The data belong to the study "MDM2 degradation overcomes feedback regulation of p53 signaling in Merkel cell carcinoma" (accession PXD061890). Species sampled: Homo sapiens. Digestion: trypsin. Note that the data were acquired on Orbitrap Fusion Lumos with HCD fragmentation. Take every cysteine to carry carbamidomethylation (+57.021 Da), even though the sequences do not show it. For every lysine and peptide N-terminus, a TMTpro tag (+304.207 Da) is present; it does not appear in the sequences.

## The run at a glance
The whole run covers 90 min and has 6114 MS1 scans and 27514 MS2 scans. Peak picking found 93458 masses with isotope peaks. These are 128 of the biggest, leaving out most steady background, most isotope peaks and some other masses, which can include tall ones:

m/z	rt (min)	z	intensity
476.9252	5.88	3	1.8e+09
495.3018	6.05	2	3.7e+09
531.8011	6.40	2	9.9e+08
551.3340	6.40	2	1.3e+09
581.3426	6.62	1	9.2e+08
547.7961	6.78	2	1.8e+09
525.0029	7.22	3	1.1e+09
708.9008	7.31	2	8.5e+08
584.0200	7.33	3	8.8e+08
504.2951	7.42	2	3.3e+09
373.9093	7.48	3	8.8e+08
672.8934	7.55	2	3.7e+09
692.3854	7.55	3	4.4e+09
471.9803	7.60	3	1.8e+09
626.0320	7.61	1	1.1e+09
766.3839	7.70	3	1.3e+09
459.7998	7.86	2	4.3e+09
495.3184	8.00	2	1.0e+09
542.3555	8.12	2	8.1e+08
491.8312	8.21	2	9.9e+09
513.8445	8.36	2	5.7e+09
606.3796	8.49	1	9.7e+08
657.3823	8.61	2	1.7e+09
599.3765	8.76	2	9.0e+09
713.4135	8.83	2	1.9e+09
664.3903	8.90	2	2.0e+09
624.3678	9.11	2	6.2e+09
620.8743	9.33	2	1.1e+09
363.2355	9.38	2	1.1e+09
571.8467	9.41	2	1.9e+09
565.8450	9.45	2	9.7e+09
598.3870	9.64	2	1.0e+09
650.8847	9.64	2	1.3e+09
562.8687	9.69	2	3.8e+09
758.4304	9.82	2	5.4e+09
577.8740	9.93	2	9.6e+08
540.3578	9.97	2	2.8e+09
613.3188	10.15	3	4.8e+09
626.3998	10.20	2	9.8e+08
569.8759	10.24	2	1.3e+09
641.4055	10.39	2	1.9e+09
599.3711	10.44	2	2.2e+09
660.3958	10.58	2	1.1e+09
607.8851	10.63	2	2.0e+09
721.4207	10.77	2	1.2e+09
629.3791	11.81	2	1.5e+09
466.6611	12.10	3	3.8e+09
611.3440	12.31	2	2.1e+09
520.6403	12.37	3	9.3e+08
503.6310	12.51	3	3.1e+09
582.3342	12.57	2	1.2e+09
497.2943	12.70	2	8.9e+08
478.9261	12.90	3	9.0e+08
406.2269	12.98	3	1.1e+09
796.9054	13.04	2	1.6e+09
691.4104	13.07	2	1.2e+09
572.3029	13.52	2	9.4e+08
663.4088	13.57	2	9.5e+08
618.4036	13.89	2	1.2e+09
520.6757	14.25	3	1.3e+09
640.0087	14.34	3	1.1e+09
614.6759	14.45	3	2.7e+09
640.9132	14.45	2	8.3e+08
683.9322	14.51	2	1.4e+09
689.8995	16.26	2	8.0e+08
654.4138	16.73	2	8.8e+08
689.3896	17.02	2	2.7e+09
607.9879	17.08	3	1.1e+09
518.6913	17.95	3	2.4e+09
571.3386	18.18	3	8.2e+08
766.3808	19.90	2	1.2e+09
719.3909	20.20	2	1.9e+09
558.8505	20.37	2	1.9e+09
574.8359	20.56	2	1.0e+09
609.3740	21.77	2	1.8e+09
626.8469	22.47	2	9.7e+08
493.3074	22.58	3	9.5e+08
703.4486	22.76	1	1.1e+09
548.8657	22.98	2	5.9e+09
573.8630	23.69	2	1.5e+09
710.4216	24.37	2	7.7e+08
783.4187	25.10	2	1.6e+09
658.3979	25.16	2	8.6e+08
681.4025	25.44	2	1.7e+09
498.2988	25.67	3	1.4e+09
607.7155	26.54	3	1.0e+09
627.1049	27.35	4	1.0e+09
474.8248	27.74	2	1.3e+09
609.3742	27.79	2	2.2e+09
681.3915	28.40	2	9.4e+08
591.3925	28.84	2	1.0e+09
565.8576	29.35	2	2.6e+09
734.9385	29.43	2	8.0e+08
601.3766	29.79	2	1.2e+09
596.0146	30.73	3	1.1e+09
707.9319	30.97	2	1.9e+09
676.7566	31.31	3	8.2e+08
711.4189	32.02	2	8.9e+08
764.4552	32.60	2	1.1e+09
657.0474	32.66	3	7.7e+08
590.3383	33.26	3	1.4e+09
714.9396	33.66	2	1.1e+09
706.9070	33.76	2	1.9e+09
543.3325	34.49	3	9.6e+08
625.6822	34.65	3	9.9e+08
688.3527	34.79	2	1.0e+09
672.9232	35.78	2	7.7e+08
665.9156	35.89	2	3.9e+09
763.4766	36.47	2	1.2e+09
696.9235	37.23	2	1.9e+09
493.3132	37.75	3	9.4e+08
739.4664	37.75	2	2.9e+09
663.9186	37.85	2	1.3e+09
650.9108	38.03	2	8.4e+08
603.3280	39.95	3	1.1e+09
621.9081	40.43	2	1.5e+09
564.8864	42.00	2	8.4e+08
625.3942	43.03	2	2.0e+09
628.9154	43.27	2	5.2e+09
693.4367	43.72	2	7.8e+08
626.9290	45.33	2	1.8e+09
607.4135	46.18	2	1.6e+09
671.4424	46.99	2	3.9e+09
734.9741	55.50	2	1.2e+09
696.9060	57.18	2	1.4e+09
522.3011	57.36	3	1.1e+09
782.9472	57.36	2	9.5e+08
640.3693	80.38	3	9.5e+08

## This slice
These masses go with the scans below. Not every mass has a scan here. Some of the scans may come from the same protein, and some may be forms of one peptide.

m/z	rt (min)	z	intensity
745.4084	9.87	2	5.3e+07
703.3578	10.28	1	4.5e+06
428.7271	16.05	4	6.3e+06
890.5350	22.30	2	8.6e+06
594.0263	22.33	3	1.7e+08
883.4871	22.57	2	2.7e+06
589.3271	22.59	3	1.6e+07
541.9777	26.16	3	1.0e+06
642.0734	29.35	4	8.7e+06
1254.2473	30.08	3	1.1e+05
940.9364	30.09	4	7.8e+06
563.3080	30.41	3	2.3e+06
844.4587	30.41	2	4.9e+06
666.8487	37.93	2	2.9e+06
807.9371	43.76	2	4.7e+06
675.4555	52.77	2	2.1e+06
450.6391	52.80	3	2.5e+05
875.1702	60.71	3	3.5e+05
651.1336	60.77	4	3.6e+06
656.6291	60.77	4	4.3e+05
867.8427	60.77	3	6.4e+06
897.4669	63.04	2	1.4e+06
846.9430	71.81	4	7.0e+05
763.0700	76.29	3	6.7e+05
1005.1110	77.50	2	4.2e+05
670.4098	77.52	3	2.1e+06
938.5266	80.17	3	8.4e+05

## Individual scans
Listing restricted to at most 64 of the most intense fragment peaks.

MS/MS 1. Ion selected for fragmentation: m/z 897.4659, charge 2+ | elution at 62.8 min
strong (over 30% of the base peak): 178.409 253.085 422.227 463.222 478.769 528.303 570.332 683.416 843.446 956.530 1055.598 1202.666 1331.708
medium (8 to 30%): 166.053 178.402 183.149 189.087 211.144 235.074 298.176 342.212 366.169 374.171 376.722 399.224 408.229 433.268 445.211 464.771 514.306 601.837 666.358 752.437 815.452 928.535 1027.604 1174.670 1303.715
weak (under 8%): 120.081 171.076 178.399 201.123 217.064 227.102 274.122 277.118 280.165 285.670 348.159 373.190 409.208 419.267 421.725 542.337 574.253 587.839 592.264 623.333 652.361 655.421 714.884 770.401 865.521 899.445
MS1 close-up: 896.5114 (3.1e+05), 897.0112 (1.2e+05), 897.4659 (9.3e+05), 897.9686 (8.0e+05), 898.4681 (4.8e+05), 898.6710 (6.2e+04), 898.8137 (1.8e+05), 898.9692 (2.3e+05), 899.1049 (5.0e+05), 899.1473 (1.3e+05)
Assigned peaks: y1+ (166.053), y2+ (253.085), y3+ (366.169), y4+ (463.222), y5+ (592.264), b1+ (433.268), b2+ (570.332), b3+ (683.416), b4+ (843.446), b5+ (956.530), b6+ (1055.598), b6++ (528.303), b7+ (1202.666), b7++ (601.837), b8+ (1331.708), b8++ (666.358), b9++ (714.884), y2-CH4SO+ (189.087), y2-H2O+ (235.074), y3-H2O+ (348.159), y4-CH4SO+ (399.224), y4-H2O+ (445.211), y5-H2O+ (574.253), a2+ (542.337), a3+ (655.421), a4+ (815.452), a5+ (928.535), a6+ (1027.604), a7+ (1174.670), a8+ (1303.715), int PL-CO (183.149), int LS (201.123), int PL (211.144), int EP (227.102), int LC (274.122), int FE (277.118), int PLS-H2O (280.165), int PLS (298.176), int CLV (373.190), int FEP (374.171), imm F (120.081)
Peptide matches:
#1 QHLCLVFEPLSM[Oxidation]: firm
From: Serine/threonine-protein kinase PRP4 homolog (PRP4K, Q13523)

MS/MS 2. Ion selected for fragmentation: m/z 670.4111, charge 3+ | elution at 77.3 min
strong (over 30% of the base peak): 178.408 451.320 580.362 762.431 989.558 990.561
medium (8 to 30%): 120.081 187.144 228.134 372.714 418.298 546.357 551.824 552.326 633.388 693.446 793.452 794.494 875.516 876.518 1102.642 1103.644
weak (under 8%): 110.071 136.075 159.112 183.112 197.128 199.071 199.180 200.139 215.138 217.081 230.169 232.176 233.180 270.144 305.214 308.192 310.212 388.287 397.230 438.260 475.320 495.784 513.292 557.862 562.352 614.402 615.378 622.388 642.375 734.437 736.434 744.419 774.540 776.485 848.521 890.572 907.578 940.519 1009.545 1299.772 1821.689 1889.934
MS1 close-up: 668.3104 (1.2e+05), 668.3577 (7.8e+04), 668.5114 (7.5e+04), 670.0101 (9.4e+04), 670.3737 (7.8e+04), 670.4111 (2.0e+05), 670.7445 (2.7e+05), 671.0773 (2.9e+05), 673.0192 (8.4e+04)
Assigned peaks: y1+ (451.320), y2+ (580.362), y3+ (693.446), y4+ (794.494), y5+ (907.578), b1+ (418.298), b2+ (546.357), b3+ (633.388), b4+ (762.431), b5+ (875.516), b6+ (989.558), b7+ (1102.642), y2-H2O+ (562.352), y4-H2O+ (776.485), b3-H2O+ (615.378), b4-H2O+ (744.419), a4+ (734.437), int LT-CO (187.144), int LT-H2O (197.128), int SE-H2O (199.071), int IN-CO (200.139), int LT (215.138), int SE (217.081), int IN (228.134), intact tag (305.214), b5+ iso1 (876.518)
Peptide matches:
#1 LQSEINLLTLEK: firm
From: Centrosomal protein of 120 kDa (CEP120, Q8N960)

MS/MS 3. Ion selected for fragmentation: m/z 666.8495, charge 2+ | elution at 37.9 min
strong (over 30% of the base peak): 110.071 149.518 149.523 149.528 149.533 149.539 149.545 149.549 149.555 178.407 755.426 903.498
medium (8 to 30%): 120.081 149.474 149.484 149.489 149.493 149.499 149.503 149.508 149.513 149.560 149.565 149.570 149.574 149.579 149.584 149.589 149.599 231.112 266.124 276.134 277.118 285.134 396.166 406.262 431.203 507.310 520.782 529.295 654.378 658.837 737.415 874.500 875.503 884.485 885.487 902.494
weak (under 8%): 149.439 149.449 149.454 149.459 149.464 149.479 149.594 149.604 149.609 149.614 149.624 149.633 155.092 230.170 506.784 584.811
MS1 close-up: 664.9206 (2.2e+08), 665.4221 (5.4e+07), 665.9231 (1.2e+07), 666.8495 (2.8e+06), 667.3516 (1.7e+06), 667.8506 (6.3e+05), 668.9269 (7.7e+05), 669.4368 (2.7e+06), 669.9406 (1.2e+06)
Assigned peaks: y3+ (431.203), b1+ (406.262), b2+ (507.310), b3+ (654.378), b4+ (755.426), b5+ (902.494), y2-H2O+ (276.134), y2-NH3+ (277.118), b4-H2O+ (737.415), b5-H2O+ (884.485), a5+ (874.500), imm H (110.071), imm F (120.081)
Peptide matches:
#1 TTFTFHQF: good
From: Lipase maturation factor 2 (LMF2, Q9BU23)

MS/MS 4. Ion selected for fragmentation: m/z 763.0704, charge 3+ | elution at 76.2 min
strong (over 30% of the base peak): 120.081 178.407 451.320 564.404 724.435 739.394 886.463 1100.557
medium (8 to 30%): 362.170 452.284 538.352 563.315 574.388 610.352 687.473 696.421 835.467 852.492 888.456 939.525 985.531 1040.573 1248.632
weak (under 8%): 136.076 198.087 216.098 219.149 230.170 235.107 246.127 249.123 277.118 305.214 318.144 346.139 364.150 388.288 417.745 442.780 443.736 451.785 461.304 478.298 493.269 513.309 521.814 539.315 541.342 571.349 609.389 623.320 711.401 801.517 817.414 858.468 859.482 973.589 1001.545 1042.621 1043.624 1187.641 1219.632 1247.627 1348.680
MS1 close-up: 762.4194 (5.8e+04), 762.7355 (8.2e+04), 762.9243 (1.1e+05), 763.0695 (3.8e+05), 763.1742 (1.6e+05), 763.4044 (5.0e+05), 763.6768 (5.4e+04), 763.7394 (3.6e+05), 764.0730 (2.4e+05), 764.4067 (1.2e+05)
Assigned peaks: y1+ (451.320), y2+ (564.404), y3+ (724.435), y4+ (852.492), y5+ (939.525), y6+ (1040.573), y7+ (1187.641), b1+ (452.284), b2+ (539.315), b3+ (610.352), b4+ (739.394), b5+ (886.463), b6+ (985.531), b7+ (1100.557), b8+ (1247.627), b9+ (1348.680), y4-NH3+ (835.467), a4+ (711.401), a5+ (858.468), a8+ (1219.632), int SQ-H2O (198.087), int SQ (216.098), int FT (249.123), int EF (277.118), int DFT-H2O (346.139), int FVD (362.170), int DFT (364.150), imm F (120.081), intact tag (305.214), b8+ iso1 (1248.632)
Peptide matches:
#1 FSAEFVDFTSQCLK: firm
From: Dual specificity mitogen-activated protein kinase kinase 6 (MAP2K6, P52564)

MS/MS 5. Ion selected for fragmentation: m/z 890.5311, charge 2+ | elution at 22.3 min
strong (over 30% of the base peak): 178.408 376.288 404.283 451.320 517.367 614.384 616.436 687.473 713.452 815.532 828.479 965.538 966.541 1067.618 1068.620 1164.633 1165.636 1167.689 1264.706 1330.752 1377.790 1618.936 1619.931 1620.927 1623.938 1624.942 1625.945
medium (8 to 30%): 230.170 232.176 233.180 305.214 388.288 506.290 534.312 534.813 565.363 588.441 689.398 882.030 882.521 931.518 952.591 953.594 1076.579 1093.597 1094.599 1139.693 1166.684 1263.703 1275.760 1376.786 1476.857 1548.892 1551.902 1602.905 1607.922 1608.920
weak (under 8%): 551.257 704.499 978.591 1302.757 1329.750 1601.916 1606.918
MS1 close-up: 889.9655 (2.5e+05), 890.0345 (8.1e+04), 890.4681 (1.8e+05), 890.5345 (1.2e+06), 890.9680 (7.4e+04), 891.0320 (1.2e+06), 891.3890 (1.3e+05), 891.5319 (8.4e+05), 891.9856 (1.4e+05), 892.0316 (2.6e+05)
Assigned peaks: y1+ (451.320), y2+ (614.384), y3+ (713.452), y4+ (828.479), y5+ (965.538), y6+ (1093.597), y7+ (1164.633), y8+ (1263.703), y9+ (1376.786), b1+ (404.283), b2+ (517.367), b3+ (616.436), b4+ (687.473), b5+ (815.532), b6+ (952.591), b7+ (1067.618), b7++ (534.312), b8+ (1166.684), b9+ (1329.750), y6-NH3+ (1076.579), a1+ (376.288), a3+ (588.441), precursor-NH3++ (882.030), intact tag (305.214), b6+ iso1 (953.594), y5+ iso1 (966.541)
Peptide matches:
#1 VLVAQHDVYK: firm
From: Electron transfer flavoprotein subunit alpha, mitochondrial (ETFA, P13804)

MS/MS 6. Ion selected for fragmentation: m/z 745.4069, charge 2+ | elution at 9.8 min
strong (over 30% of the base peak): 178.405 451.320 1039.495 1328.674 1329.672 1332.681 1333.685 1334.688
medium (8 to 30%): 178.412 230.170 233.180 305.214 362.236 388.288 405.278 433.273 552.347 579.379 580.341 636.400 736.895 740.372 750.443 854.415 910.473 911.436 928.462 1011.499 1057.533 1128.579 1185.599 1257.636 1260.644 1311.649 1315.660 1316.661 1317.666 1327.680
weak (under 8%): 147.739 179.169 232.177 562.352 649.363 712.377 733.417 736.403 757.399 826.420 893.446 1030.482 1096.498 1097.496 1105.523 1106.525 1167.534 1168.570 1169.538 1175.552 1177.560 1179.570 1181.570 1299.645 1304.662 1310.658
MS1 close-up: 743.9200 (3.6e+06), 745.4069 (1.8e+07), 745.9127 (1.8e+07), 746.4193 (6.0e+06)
Assigned peaks: y1+ (451.320), y2+ (579.379), y3+ (636.400), y4+ (750.443), y5+ (910.473), y6+ (1057.533), y7+ (1128.579), b1+ (362.236), b2+ (433.273), b3+ (580.341), b4+ (740.372), b5+ (854.415), b6+ (911.436), b7+ (1039.495), y2-NH3+ (562.352), y4-NH3+ (733.417), y5-NH3+ (893.446), a2+ (405.278), a3+ (552.347), a4+ (712.377), a5+ (826.420), a7+ (1011.499), precursor-H2O++ (736.403), precursor-NH3++ (736.895), intact tag (305.214)
Peptide matches:
#1 GAFCNGQK: firm
From: Inositol monophosphatase 1 (IMPA1, P29218)

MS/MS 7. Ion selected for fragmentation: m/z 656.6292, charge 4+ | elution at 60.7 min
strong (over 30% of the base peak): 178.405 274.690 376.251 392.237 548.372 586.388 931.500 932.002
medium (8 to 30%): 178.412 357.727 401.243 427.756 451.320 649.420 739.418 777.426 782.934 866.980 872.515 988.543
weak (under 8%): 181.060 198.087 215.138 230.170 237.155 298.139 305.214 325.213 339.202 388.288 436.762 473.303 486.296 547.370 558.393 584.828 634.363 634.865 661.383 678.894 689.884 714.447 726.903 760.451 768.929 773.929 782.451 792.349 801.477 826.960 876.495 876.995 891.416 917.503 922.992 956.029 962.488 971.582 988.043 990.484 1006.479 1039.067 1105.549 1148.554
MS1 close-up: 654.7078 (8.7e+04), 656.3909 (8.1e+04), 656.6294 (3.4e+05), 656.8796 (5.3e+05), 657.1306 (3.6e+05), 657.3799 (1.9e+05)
Assigned peaks: y1+ (451.320), y2+ (548.372), y2++ (274.690), y3+ (649.420), y3++ (325.213), y8++ (584.828), y9++ (634.363), y11++ (726.903), y12++ (777.426), y13++ (826.960), y14++ (876.495), b1+ (376.251), b2+ (473.303), b3+ (586.388), b4+ (714.447), b5+ (801.477), b6+ (872.515), b7+ (971.582), a3+ (558.393), int LT (215.138), int PLQ (339.202), intact tag (305.214), y9++ iso1 (634.865), y14++ iso1 (876.995)
Peptide matches:
#1 APLQSAVVTNAVSPAELTPK + a sodium ion in place of a proton (+21.982 Da) (site open): good
From: Zinc finger protein 532 (ZNF532, Q9HCE3)

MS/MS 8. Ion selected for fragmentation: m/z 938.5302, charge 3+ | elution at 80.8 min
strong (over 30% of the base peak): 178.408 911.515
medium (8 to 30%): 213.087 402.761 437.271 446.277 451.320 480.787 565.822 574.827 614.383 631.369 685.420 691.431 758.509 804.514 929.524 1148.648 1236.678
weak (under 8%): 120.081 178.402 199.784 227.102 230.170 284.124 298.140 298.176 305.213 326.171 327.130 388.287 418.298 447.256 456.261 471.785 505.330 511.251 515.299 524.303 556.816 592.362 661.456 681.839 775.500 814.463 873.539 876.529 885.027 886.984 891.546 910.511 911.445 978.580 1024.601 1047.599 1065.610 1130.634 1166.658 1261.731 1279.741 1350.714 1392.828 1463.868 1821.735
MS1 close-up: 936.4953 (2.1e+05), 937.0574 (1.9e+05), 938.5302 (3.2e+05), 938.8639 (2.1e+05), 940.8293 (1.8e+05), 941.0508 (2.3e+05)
Assigned peaks: y1+ (451.320), y2+ (614.383), y3+ (685.420), y4+ (814.463), y5+ (911.515), y5++ (456.261), y6+ (1024.601), y8+ (1236.678), y9+ (1350.714), b2+ (505.330), b3+ (592.362), b4+ (691.431), b5+ (804.514), b6+ (891.546), b7+ (978.580), b8+ (1065.610), b9+ (1166.658), b10+ (1279.741), b11+ (1392.828), b12+ (1463.868), y5-H2O++ (447.256), b6-H2O+ (873.539), b8-H2O+ (1047.599), b9-H2O+ (1148.648), b10-H2O+ (1261.731), int PD (213.087), int PE (227.102), int PEA (298.140), int PDI (326.171), int NPD (327.130), intact tag (305.213)
Peptide matches:
#1 SLSVLSSSTIIANPDIPEAYK: firm
From: Replication protein A 70 kDa DNA-binding subunit (RPA1, P27694)

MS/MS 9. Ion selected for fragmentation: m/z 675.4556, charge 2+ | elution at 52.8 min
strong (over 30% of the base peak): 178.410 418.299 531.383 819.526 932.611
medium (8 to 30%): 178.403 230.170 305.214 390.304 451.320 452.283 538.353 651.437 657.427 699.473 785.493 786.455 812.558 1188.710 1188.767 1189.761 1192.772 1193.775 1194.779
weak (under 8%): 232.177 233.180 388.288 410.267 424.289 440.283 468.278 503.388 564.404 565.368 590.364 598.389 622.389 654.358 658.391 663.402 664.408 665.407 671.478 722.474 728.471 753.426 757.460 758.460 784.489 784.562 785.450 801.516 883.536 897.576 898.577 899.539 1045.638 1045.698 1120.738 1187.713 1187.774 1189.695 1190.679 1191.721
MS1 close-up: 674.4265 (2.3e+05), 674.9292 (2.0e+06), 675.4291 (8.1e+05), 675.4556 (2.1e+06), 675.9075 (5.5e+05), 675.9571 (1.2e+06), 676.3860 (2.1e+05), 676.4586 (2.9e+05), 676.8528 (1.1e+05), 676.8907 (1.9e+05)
Assigned peaks: y1+ (451.320), y2+ (538.353), y3+ (651.437), y4+ (722.474), y5+ (819.526), y5++ (410.267), y6+ (932.611), b1+ (418.299), b2+ (531.383), b4+ (699.473), b5+ (812.558), y5-H2O+ (801.516), a1+ (390.304), a2+ (503.388), a4+ (671.478), a5+ (784.562), intact tag (305.214)
Peptide matches:
#1 ILPALSK: firm
From: Sodium/hydrogen exchanger 1 (SLC9A1, P19634)

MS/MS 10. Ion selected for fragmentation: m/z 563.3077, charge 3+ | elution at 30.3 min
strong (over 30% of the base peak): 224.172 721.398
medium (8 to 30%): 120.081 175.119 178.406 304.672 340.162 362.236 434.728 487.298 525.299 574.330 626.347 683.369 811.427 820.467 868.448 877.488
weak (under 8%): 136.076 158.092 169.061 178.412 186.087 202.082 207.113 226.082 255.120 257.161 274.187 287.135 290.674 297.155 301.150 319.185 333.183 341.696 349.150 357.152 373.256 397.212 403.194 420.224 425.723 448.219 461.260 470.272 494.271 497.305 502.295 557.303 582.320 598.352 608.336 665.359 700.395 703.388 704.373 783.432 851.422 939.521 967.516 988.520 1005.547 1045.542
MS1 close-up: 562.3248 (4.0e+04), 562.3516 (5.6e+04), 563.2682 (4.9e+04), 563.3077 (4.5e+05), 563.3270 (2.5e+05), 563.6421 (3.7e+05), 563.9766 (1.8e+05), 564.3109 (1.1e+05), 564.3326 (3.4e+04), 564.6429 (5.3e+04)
Assigned peaks: y1+ (175.119), y2+ (274.187), y3+ (373.256), y4+ (487.298), y5+ (574.330), y6+ (721.398), y7+ (820.467), y8+ (877.488), y9+ (1005.547), b1+ (362.236), b2+ (525.299), b3+ (626.347), b4+ (683.369), b5+ (811.427), b6+ (868.448), b7+ (967.516), y1-NH3+ (158.092), y2-NH3+ (257.161), y4-NH3+ (470.272), y6-H2O+ (703.388), y6-NH3+ (704.373), y9-NH3+ (988.520), y9-H2O++ (494.271), y10-NH3+ (1045.542), b3-H2O+ (608.336), b4-H2O+ (665.359), b6-NH3+ (851.422), a2+ (497.305), a3+ (598.352), a5+ (783.432), a7+ (939.521), precursor-H2O+++ (557.303), int GQ (186.087), int SN (202.082), int TGQ (287.135), int SNV (301.150), int FSN (349.150), int VFSN (448.219), imm F (120.081), imm Y (136.076)
Peptide matches:
#1 GYTGQGVFSNVVR: firm
From: Serine/threonine-protein kinase PRP4 homolog (PRP4K, Q13523)

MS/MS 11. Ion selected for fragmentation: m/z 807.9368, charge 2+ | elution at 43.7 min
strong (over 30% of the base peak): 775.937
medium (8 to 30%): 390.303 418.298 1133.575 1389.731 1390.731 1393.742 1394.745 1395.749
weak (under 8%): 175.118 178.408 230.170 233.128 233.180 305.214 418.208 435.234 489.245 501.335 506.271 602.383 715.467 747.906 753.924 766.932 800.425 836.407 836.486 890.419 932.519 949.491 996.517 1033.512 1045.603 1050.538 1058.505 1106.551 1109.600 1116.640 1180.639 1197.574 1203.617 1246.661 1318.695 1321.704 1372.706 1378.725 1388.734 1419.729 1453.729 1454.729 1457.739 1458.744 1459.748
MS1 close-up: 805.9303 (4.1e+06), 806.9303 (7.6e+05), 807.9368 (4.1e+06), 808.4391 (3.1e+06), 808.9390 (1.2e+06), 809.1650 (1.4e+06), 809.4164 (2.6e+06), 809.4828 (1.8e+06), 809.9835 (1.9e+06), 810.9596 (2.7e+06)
Assigned peaks: y1+ (175.118), y3+ (435.234), y4+ (506.271), y7+ (836.407), y8+ (949.491), y9+ (1050.538), y10+ (1197.574), b1+ (418.298), b5+ (836.486), b6+ (996.517), b7+ (1109.600), b8+ (1180.639), y3-NH3+ (418.208), y4-NH3+ (489.245), y9-NH3+ (1033.512), y10-CH4SO+ (1133.575), b2-CH4SO+ (501.335), b3-CH4SO+ (602.383), b4-CH4SO+ (715.467), b6-CH4SO+ (932.519), b7-CH4SO+ (1045.603), b8-CH4SO+ (1116.640), a1+ (390.303), precursor-CH4SO++ (775.937), intact tag (305.214)
Peptide matches:
#1 IM[Oxidation]TLGCLAPYR: firm
From: N-alpha-acetyltransferase 50 (NAA50, Q9GZZ1)

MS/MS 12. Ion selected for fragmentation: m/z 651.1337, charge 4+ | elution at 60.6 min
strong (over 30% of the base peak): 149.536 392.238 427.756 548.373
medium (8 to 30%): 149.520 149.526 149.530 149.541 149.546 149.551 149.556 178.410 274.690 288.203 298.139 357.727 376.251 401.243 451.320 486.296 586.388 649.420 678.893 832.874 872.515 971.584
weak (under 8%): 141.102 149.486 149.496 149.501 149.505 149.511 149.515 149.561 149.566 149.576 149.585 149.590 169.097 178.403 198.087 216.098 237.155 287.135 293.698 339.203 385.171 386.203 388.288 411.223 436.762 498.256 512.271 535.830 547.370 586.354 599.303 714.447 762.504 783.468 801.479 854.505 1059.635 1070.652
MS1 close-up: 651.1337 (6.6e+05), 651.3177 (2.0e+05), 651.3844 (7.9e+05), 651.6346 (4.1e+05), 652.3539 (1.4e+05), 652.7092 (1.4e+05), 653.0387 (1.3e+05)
Relative to scan 7, the neutral mass is about 21.98 Da lighter. The peaks in common include that scan's b4+, b5+, b6+, b7+, y1+, y2+, y2++ and y3+.
Assigned peaks: y1+ (451.320), y2+ (548.373), y2++ (274.690), y3+ (649.420), y4+ (762.504), y7+ (1059.635), b1+ (376.251), b3+ (586.388), b4+ (714.447), b5+ (801.479), b6+ (872.515), b7+ (971.584), b8+ (1070.652), b5-H2O+ (783.468), b6-H2O+ (854.505), int QSA (287.135), int PAE (298.139), int PLQ (339.203), int SPAE (385.171), int QSAV (386.203), int PAEL (411.223), int PAELT (512.271)
Peptide matches:
#1 APLQSAVVTNAVSPAELTPK: firm
From: Zinc finger protein 532 (ZNF532, Q9HCE3)

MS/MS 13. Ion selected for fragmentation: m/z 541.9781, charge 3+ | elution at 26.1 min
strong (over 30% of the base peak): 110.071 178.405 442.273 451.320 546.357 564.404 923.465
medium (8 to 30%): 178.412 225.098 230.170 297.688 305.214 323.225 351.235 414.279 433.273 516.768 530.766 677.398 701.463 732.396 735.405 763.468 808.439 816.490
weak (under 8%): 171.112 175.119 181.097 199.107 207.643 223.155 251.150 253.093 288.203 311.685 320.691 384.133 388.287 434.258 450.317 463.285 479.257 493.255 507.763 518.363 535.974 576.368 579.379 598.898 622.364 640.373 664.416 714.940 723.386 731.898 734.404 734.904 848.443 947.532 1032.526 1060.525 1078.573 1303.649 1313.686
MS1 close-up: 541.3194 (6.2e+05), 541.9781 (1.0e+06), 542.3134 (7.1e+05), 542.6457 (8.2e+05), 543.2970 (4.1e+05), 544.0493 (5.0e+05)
Assigned peaks: y1+ (451.320), y2+ (564.404), y3+ (701.463), y3++ (351.235), y4+ (816.490), y5+ (947.532), y6+ (1078.573), b1+ (433.273), b2+ (546.357), b3+ (677.398), b4+ (808.439), b5+ (923.465), b6+ (1060.525), b6++ (530.766), a2+ (518.363), a6+ (1032.526), precursor-H2O+++ (535.974), int HI-CO (223.155), int DH-CO (225.098), int HI (251.150), int DH (253.093), int MDH (384.133), imm H (110.071), intact tag (305.214)
Peptide matches:
#1 QLMMDHIK: firm
From: Zinc finger protein 532 (ZNF532, Q9HCE3)

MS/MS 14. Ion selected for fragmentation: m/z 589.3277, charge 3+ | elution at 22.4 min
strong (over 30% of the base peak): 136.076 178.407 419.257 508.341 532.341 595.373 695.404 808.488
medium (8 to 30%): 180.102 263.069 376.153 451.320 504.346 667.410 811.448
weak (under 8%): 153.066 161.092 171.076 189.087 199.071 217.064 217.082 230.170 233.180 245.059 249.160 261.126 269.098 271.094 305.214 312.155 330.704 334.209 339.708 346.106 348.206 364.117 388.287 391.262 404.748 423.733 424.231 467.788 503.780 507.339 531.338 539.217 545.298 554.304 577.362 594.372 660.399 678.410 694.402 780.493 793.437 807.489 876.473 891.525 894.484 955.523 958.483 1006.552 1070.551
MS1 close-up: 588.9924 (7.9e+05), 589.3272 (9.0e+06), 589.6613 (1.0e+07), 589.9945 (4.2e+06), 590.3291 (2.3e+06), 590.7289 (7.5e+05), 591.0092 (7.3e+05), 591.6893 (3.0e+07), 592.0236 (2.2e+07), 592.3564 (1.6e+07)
Assigned peaks: y1+ (451.320), y2+ (508.341), y3+ (595.373), y5+ (811.448), y6+ (958.483), b1+ (419.257), b2+ (532.341), b3+ (695.404), b4+ (808.488), b5+ (955.523), b6+ (1070.551), y3-H2O+ (577.362), y4-H2O+ (678.410), y4-H2O++ (339.708), y5-H2O+ (793.437), y6-CH4SO+ (894.484), b5-CH4SO+ (891.525), b6-CH4SO+ (1006.552), a1+ (391.262), a2+ (504.346), a3+ (667.410), a4+ (780.493), int TS-CO (161.092), int TS-H2O (171.076), int TS (189.087), int DT-H2O (199.071), int DT (217.082), int LM[Oxidation] (261.126), int M[Oxidation]D (263.069), int M[Oxidation]DT-H2O (346.106), int M[Oxidation]DT (364.117), int LM[Oxidation]D (376.153), int YLM[Oxidation]D (539.217), imm Y (136.076), intact tag (305.214)
Peptide matches:
#1 NIYLM[Oxidation]DTSGK: firm
From: Replication protein A 70 kDa DNA-binding subunit (RPA1, P27694)

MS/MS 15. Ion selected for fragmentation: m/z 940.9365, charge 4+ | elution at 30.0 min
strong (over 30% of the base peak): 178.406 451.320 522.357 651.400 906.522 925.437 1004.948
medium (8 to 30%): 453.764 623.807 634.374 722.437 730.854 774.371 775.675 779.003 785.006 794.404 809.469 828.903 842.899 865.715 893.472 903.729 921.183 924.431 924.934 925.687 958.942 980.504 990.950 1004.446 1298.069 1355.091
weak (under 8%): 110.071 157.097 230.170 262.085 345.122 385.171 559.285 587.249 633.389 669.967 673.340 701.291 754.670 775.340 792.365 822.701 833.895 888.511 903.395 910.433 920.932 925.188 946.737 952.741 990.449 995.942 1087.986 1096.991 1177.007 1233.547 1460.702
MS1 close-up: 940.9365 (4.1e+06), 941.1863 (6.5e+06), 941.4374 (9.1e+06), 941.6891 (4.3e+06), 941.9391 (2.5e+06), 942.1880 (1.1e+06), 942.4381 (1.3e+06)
Assigned peaks: y1+ (451.320), y2+ (522.357), y3+ (651.400), y4+ (722.437), y5+ (809.469), y6+ (906.522), y6++ (453.764), y12++ (828.903), b3+ (634.374), b4+ (794.404), b5+ (893.472), b6+ (980.504), b7++ (559.285), b8++ (623.807), b9++ (673.340), b10+ (1460.702), b10++ (730.854), b11++ (774.371), b12++ (842.899), b13++ (924.431), b14++ (1004.446), b14+++ (669.967), b20+++ (903.395), y3-H2O+ (633.389), y6-H2O+ (888.511), b12-H2O++ (833.895), precursor-CH4SO++++ (924.934), int NM[Oxidation] (262.085), int CPS (345.122), int PSAE (385.171), int PSCLE (587.249), int PSCLEN (701.291), imm H (110.071), precursor-CH4SO++++ iso1 (925.188), b14++ iso1 (1004.948)
Peptide matches:
#1 SLECVSHEVDSHYCPSCLENM[Oxidation]PSAEAK: firm
From: Dynactin subunit 4 (DCTN4, Q9UJW0)

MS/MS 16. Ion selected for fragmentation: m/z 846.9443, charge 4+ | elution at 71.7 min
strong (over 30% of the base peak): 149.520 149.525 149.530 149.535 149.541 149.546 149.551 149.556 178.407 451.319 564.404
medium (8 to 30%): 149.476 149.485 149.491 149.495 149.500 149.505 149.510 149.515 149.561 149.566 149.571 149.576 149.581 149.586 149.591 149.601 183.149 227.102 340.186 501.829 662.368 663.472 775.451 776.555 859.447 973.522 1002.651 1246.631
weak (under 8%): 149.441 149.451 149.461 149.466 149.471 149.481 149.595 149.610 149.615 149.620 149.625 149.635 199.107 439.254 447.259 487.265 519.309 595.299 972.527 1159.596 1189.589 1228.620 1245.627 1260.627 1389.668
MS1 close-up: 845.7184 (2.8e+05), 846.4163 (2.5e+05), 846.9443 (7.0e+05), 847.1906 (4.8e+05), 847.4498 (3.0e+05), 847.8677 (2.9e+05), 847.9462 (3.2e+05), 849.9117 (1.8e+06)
Assigned peaks: y1+ (451.319), y2+ (564.404), y3+ (663.472), y4+ (776.555), y6+ (1002.651), y6++ (501.829), b3+ (662.368), b4+ (775.451), b6-H3PO4+ (973.522), b8-H3PO4+ (1189.589), b9-H3PO4+ (1260.627), b10-H3PO4+ (1389.668)
Peptide matches:
#1 EEVLS[Phospho]ESEAENQQAGAAALAPEIVIK: good
From: Anaphase-promoting complex subunit 4 (ANAPC4, Q9UJX5)

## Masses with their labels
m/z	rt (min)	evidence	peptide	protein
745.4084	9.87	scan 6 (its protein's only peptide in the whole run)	GAFCNGQK	IMPA1 (rests on one peptide)
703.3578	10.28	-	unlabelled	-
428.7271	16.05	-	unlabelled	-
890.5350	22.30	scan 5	VLVAQHDVYK	ETFA
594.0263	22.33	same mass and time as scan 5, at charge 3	VLVAQHDVYK	ETFA
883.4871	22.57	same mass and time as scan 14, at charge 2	NIYLM[Oxidation]DTSGK	RPA1
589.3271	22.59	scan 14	NIYLM[Oxidation]DTSGK	RPA1
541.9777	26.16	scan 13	QLMMDHIK	ZNF532
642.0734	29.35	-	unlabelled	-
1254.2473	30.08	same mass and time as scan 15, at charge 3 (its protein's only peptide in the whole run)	SLECVSHEVDSHYCPSCLENM[Oxidation]PSAEAK	DCTN4 (rests on one peptide)
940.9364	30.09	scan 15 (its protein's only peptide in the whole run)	SLECVSHEVDSHYCPSCLENM[Oxidation]PSAEAK	DCTN4 (rests on one peptide)
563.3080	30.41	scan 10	GYTGQGVFSNVVR	PRP4K
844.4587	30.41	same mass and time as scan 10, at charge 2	GYTGQGVFSNVVR	PRP4K
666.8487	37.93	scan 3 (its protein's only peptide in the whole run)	TTFTFHQF	LMF2 (rests on one peptide)
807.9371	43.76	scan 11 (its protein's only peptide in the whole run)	IM[Oxidation]TLGCLAPYR	NAA50 (rests on one peptide)
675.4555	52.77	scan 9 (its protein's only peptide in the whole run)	ILPALSK	SLC9A1 (rests on one peptide)
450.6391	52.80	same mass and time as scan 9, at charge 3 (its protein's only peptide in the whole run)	ILPALSK	SLC9A1 (rests on one peptide)
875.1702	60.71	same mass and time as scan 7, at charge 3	APLQSAVVTNAVSPAELTPK and a sodium ion in place of a proton (+21.982 Da), position not fixed by the fragments	ZNF532
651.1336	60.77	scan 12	APLQSAVVTNAVSPAELTPK	ZNF532
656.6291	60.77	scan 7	APLQSAVVTNAVSPAELTPK, carrying a sodium ion in place of a proton (+21.982 Da) at an undetermined site	ZNF532
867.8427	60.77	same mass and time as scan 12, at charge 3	APLQSAVVTNAVSPAELTPK	ZNF532
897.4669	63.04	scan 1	QHLCLVFEPLSM[Oxidation]	PRP4K
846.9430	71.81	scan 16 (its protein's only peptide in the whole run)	EEVLS[Phospho]ESEAENQQAGAAALAPEIVIK	ANAPC4 (rests on one peptide)
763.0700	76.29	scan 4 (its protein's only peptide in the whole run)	FSAEFVDFTSQCLK	MAP2K6 (rests on one peptide)
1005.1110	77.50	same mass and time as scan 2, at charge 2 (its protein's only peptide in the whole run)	LQSEINLLTLEK	CEP120 (rests on one peptide)
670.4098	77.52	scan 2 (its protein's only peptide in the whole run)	LQSEINLLTLEK	CEP120 (rests on one peptide)
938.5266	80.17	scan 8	SLSVLSSSTIIANPDIPEAYK	RPA1

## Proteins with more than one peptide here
- Scans 1 and 10: 2 peptides of Serine/threonine-protein kinase PRP4 homolog (PRP4K, Q13523). These scans cover residues 691-703 and 761-772 of its 1007 residues.
- Scans 7, 12 and 13: 2 peptides of Zinc finger protein 532 (ZNF532, Q9HCE3). These scans cover residues 422-441 and 949-956 of its 1301 residues.
- Scans 8 and 14: 2 peptides of Replication protein A 70 kDa DNA-binding subunit (RPA1, P27694). These scans cover residues 345-354 and 390-410 of its 616 residues.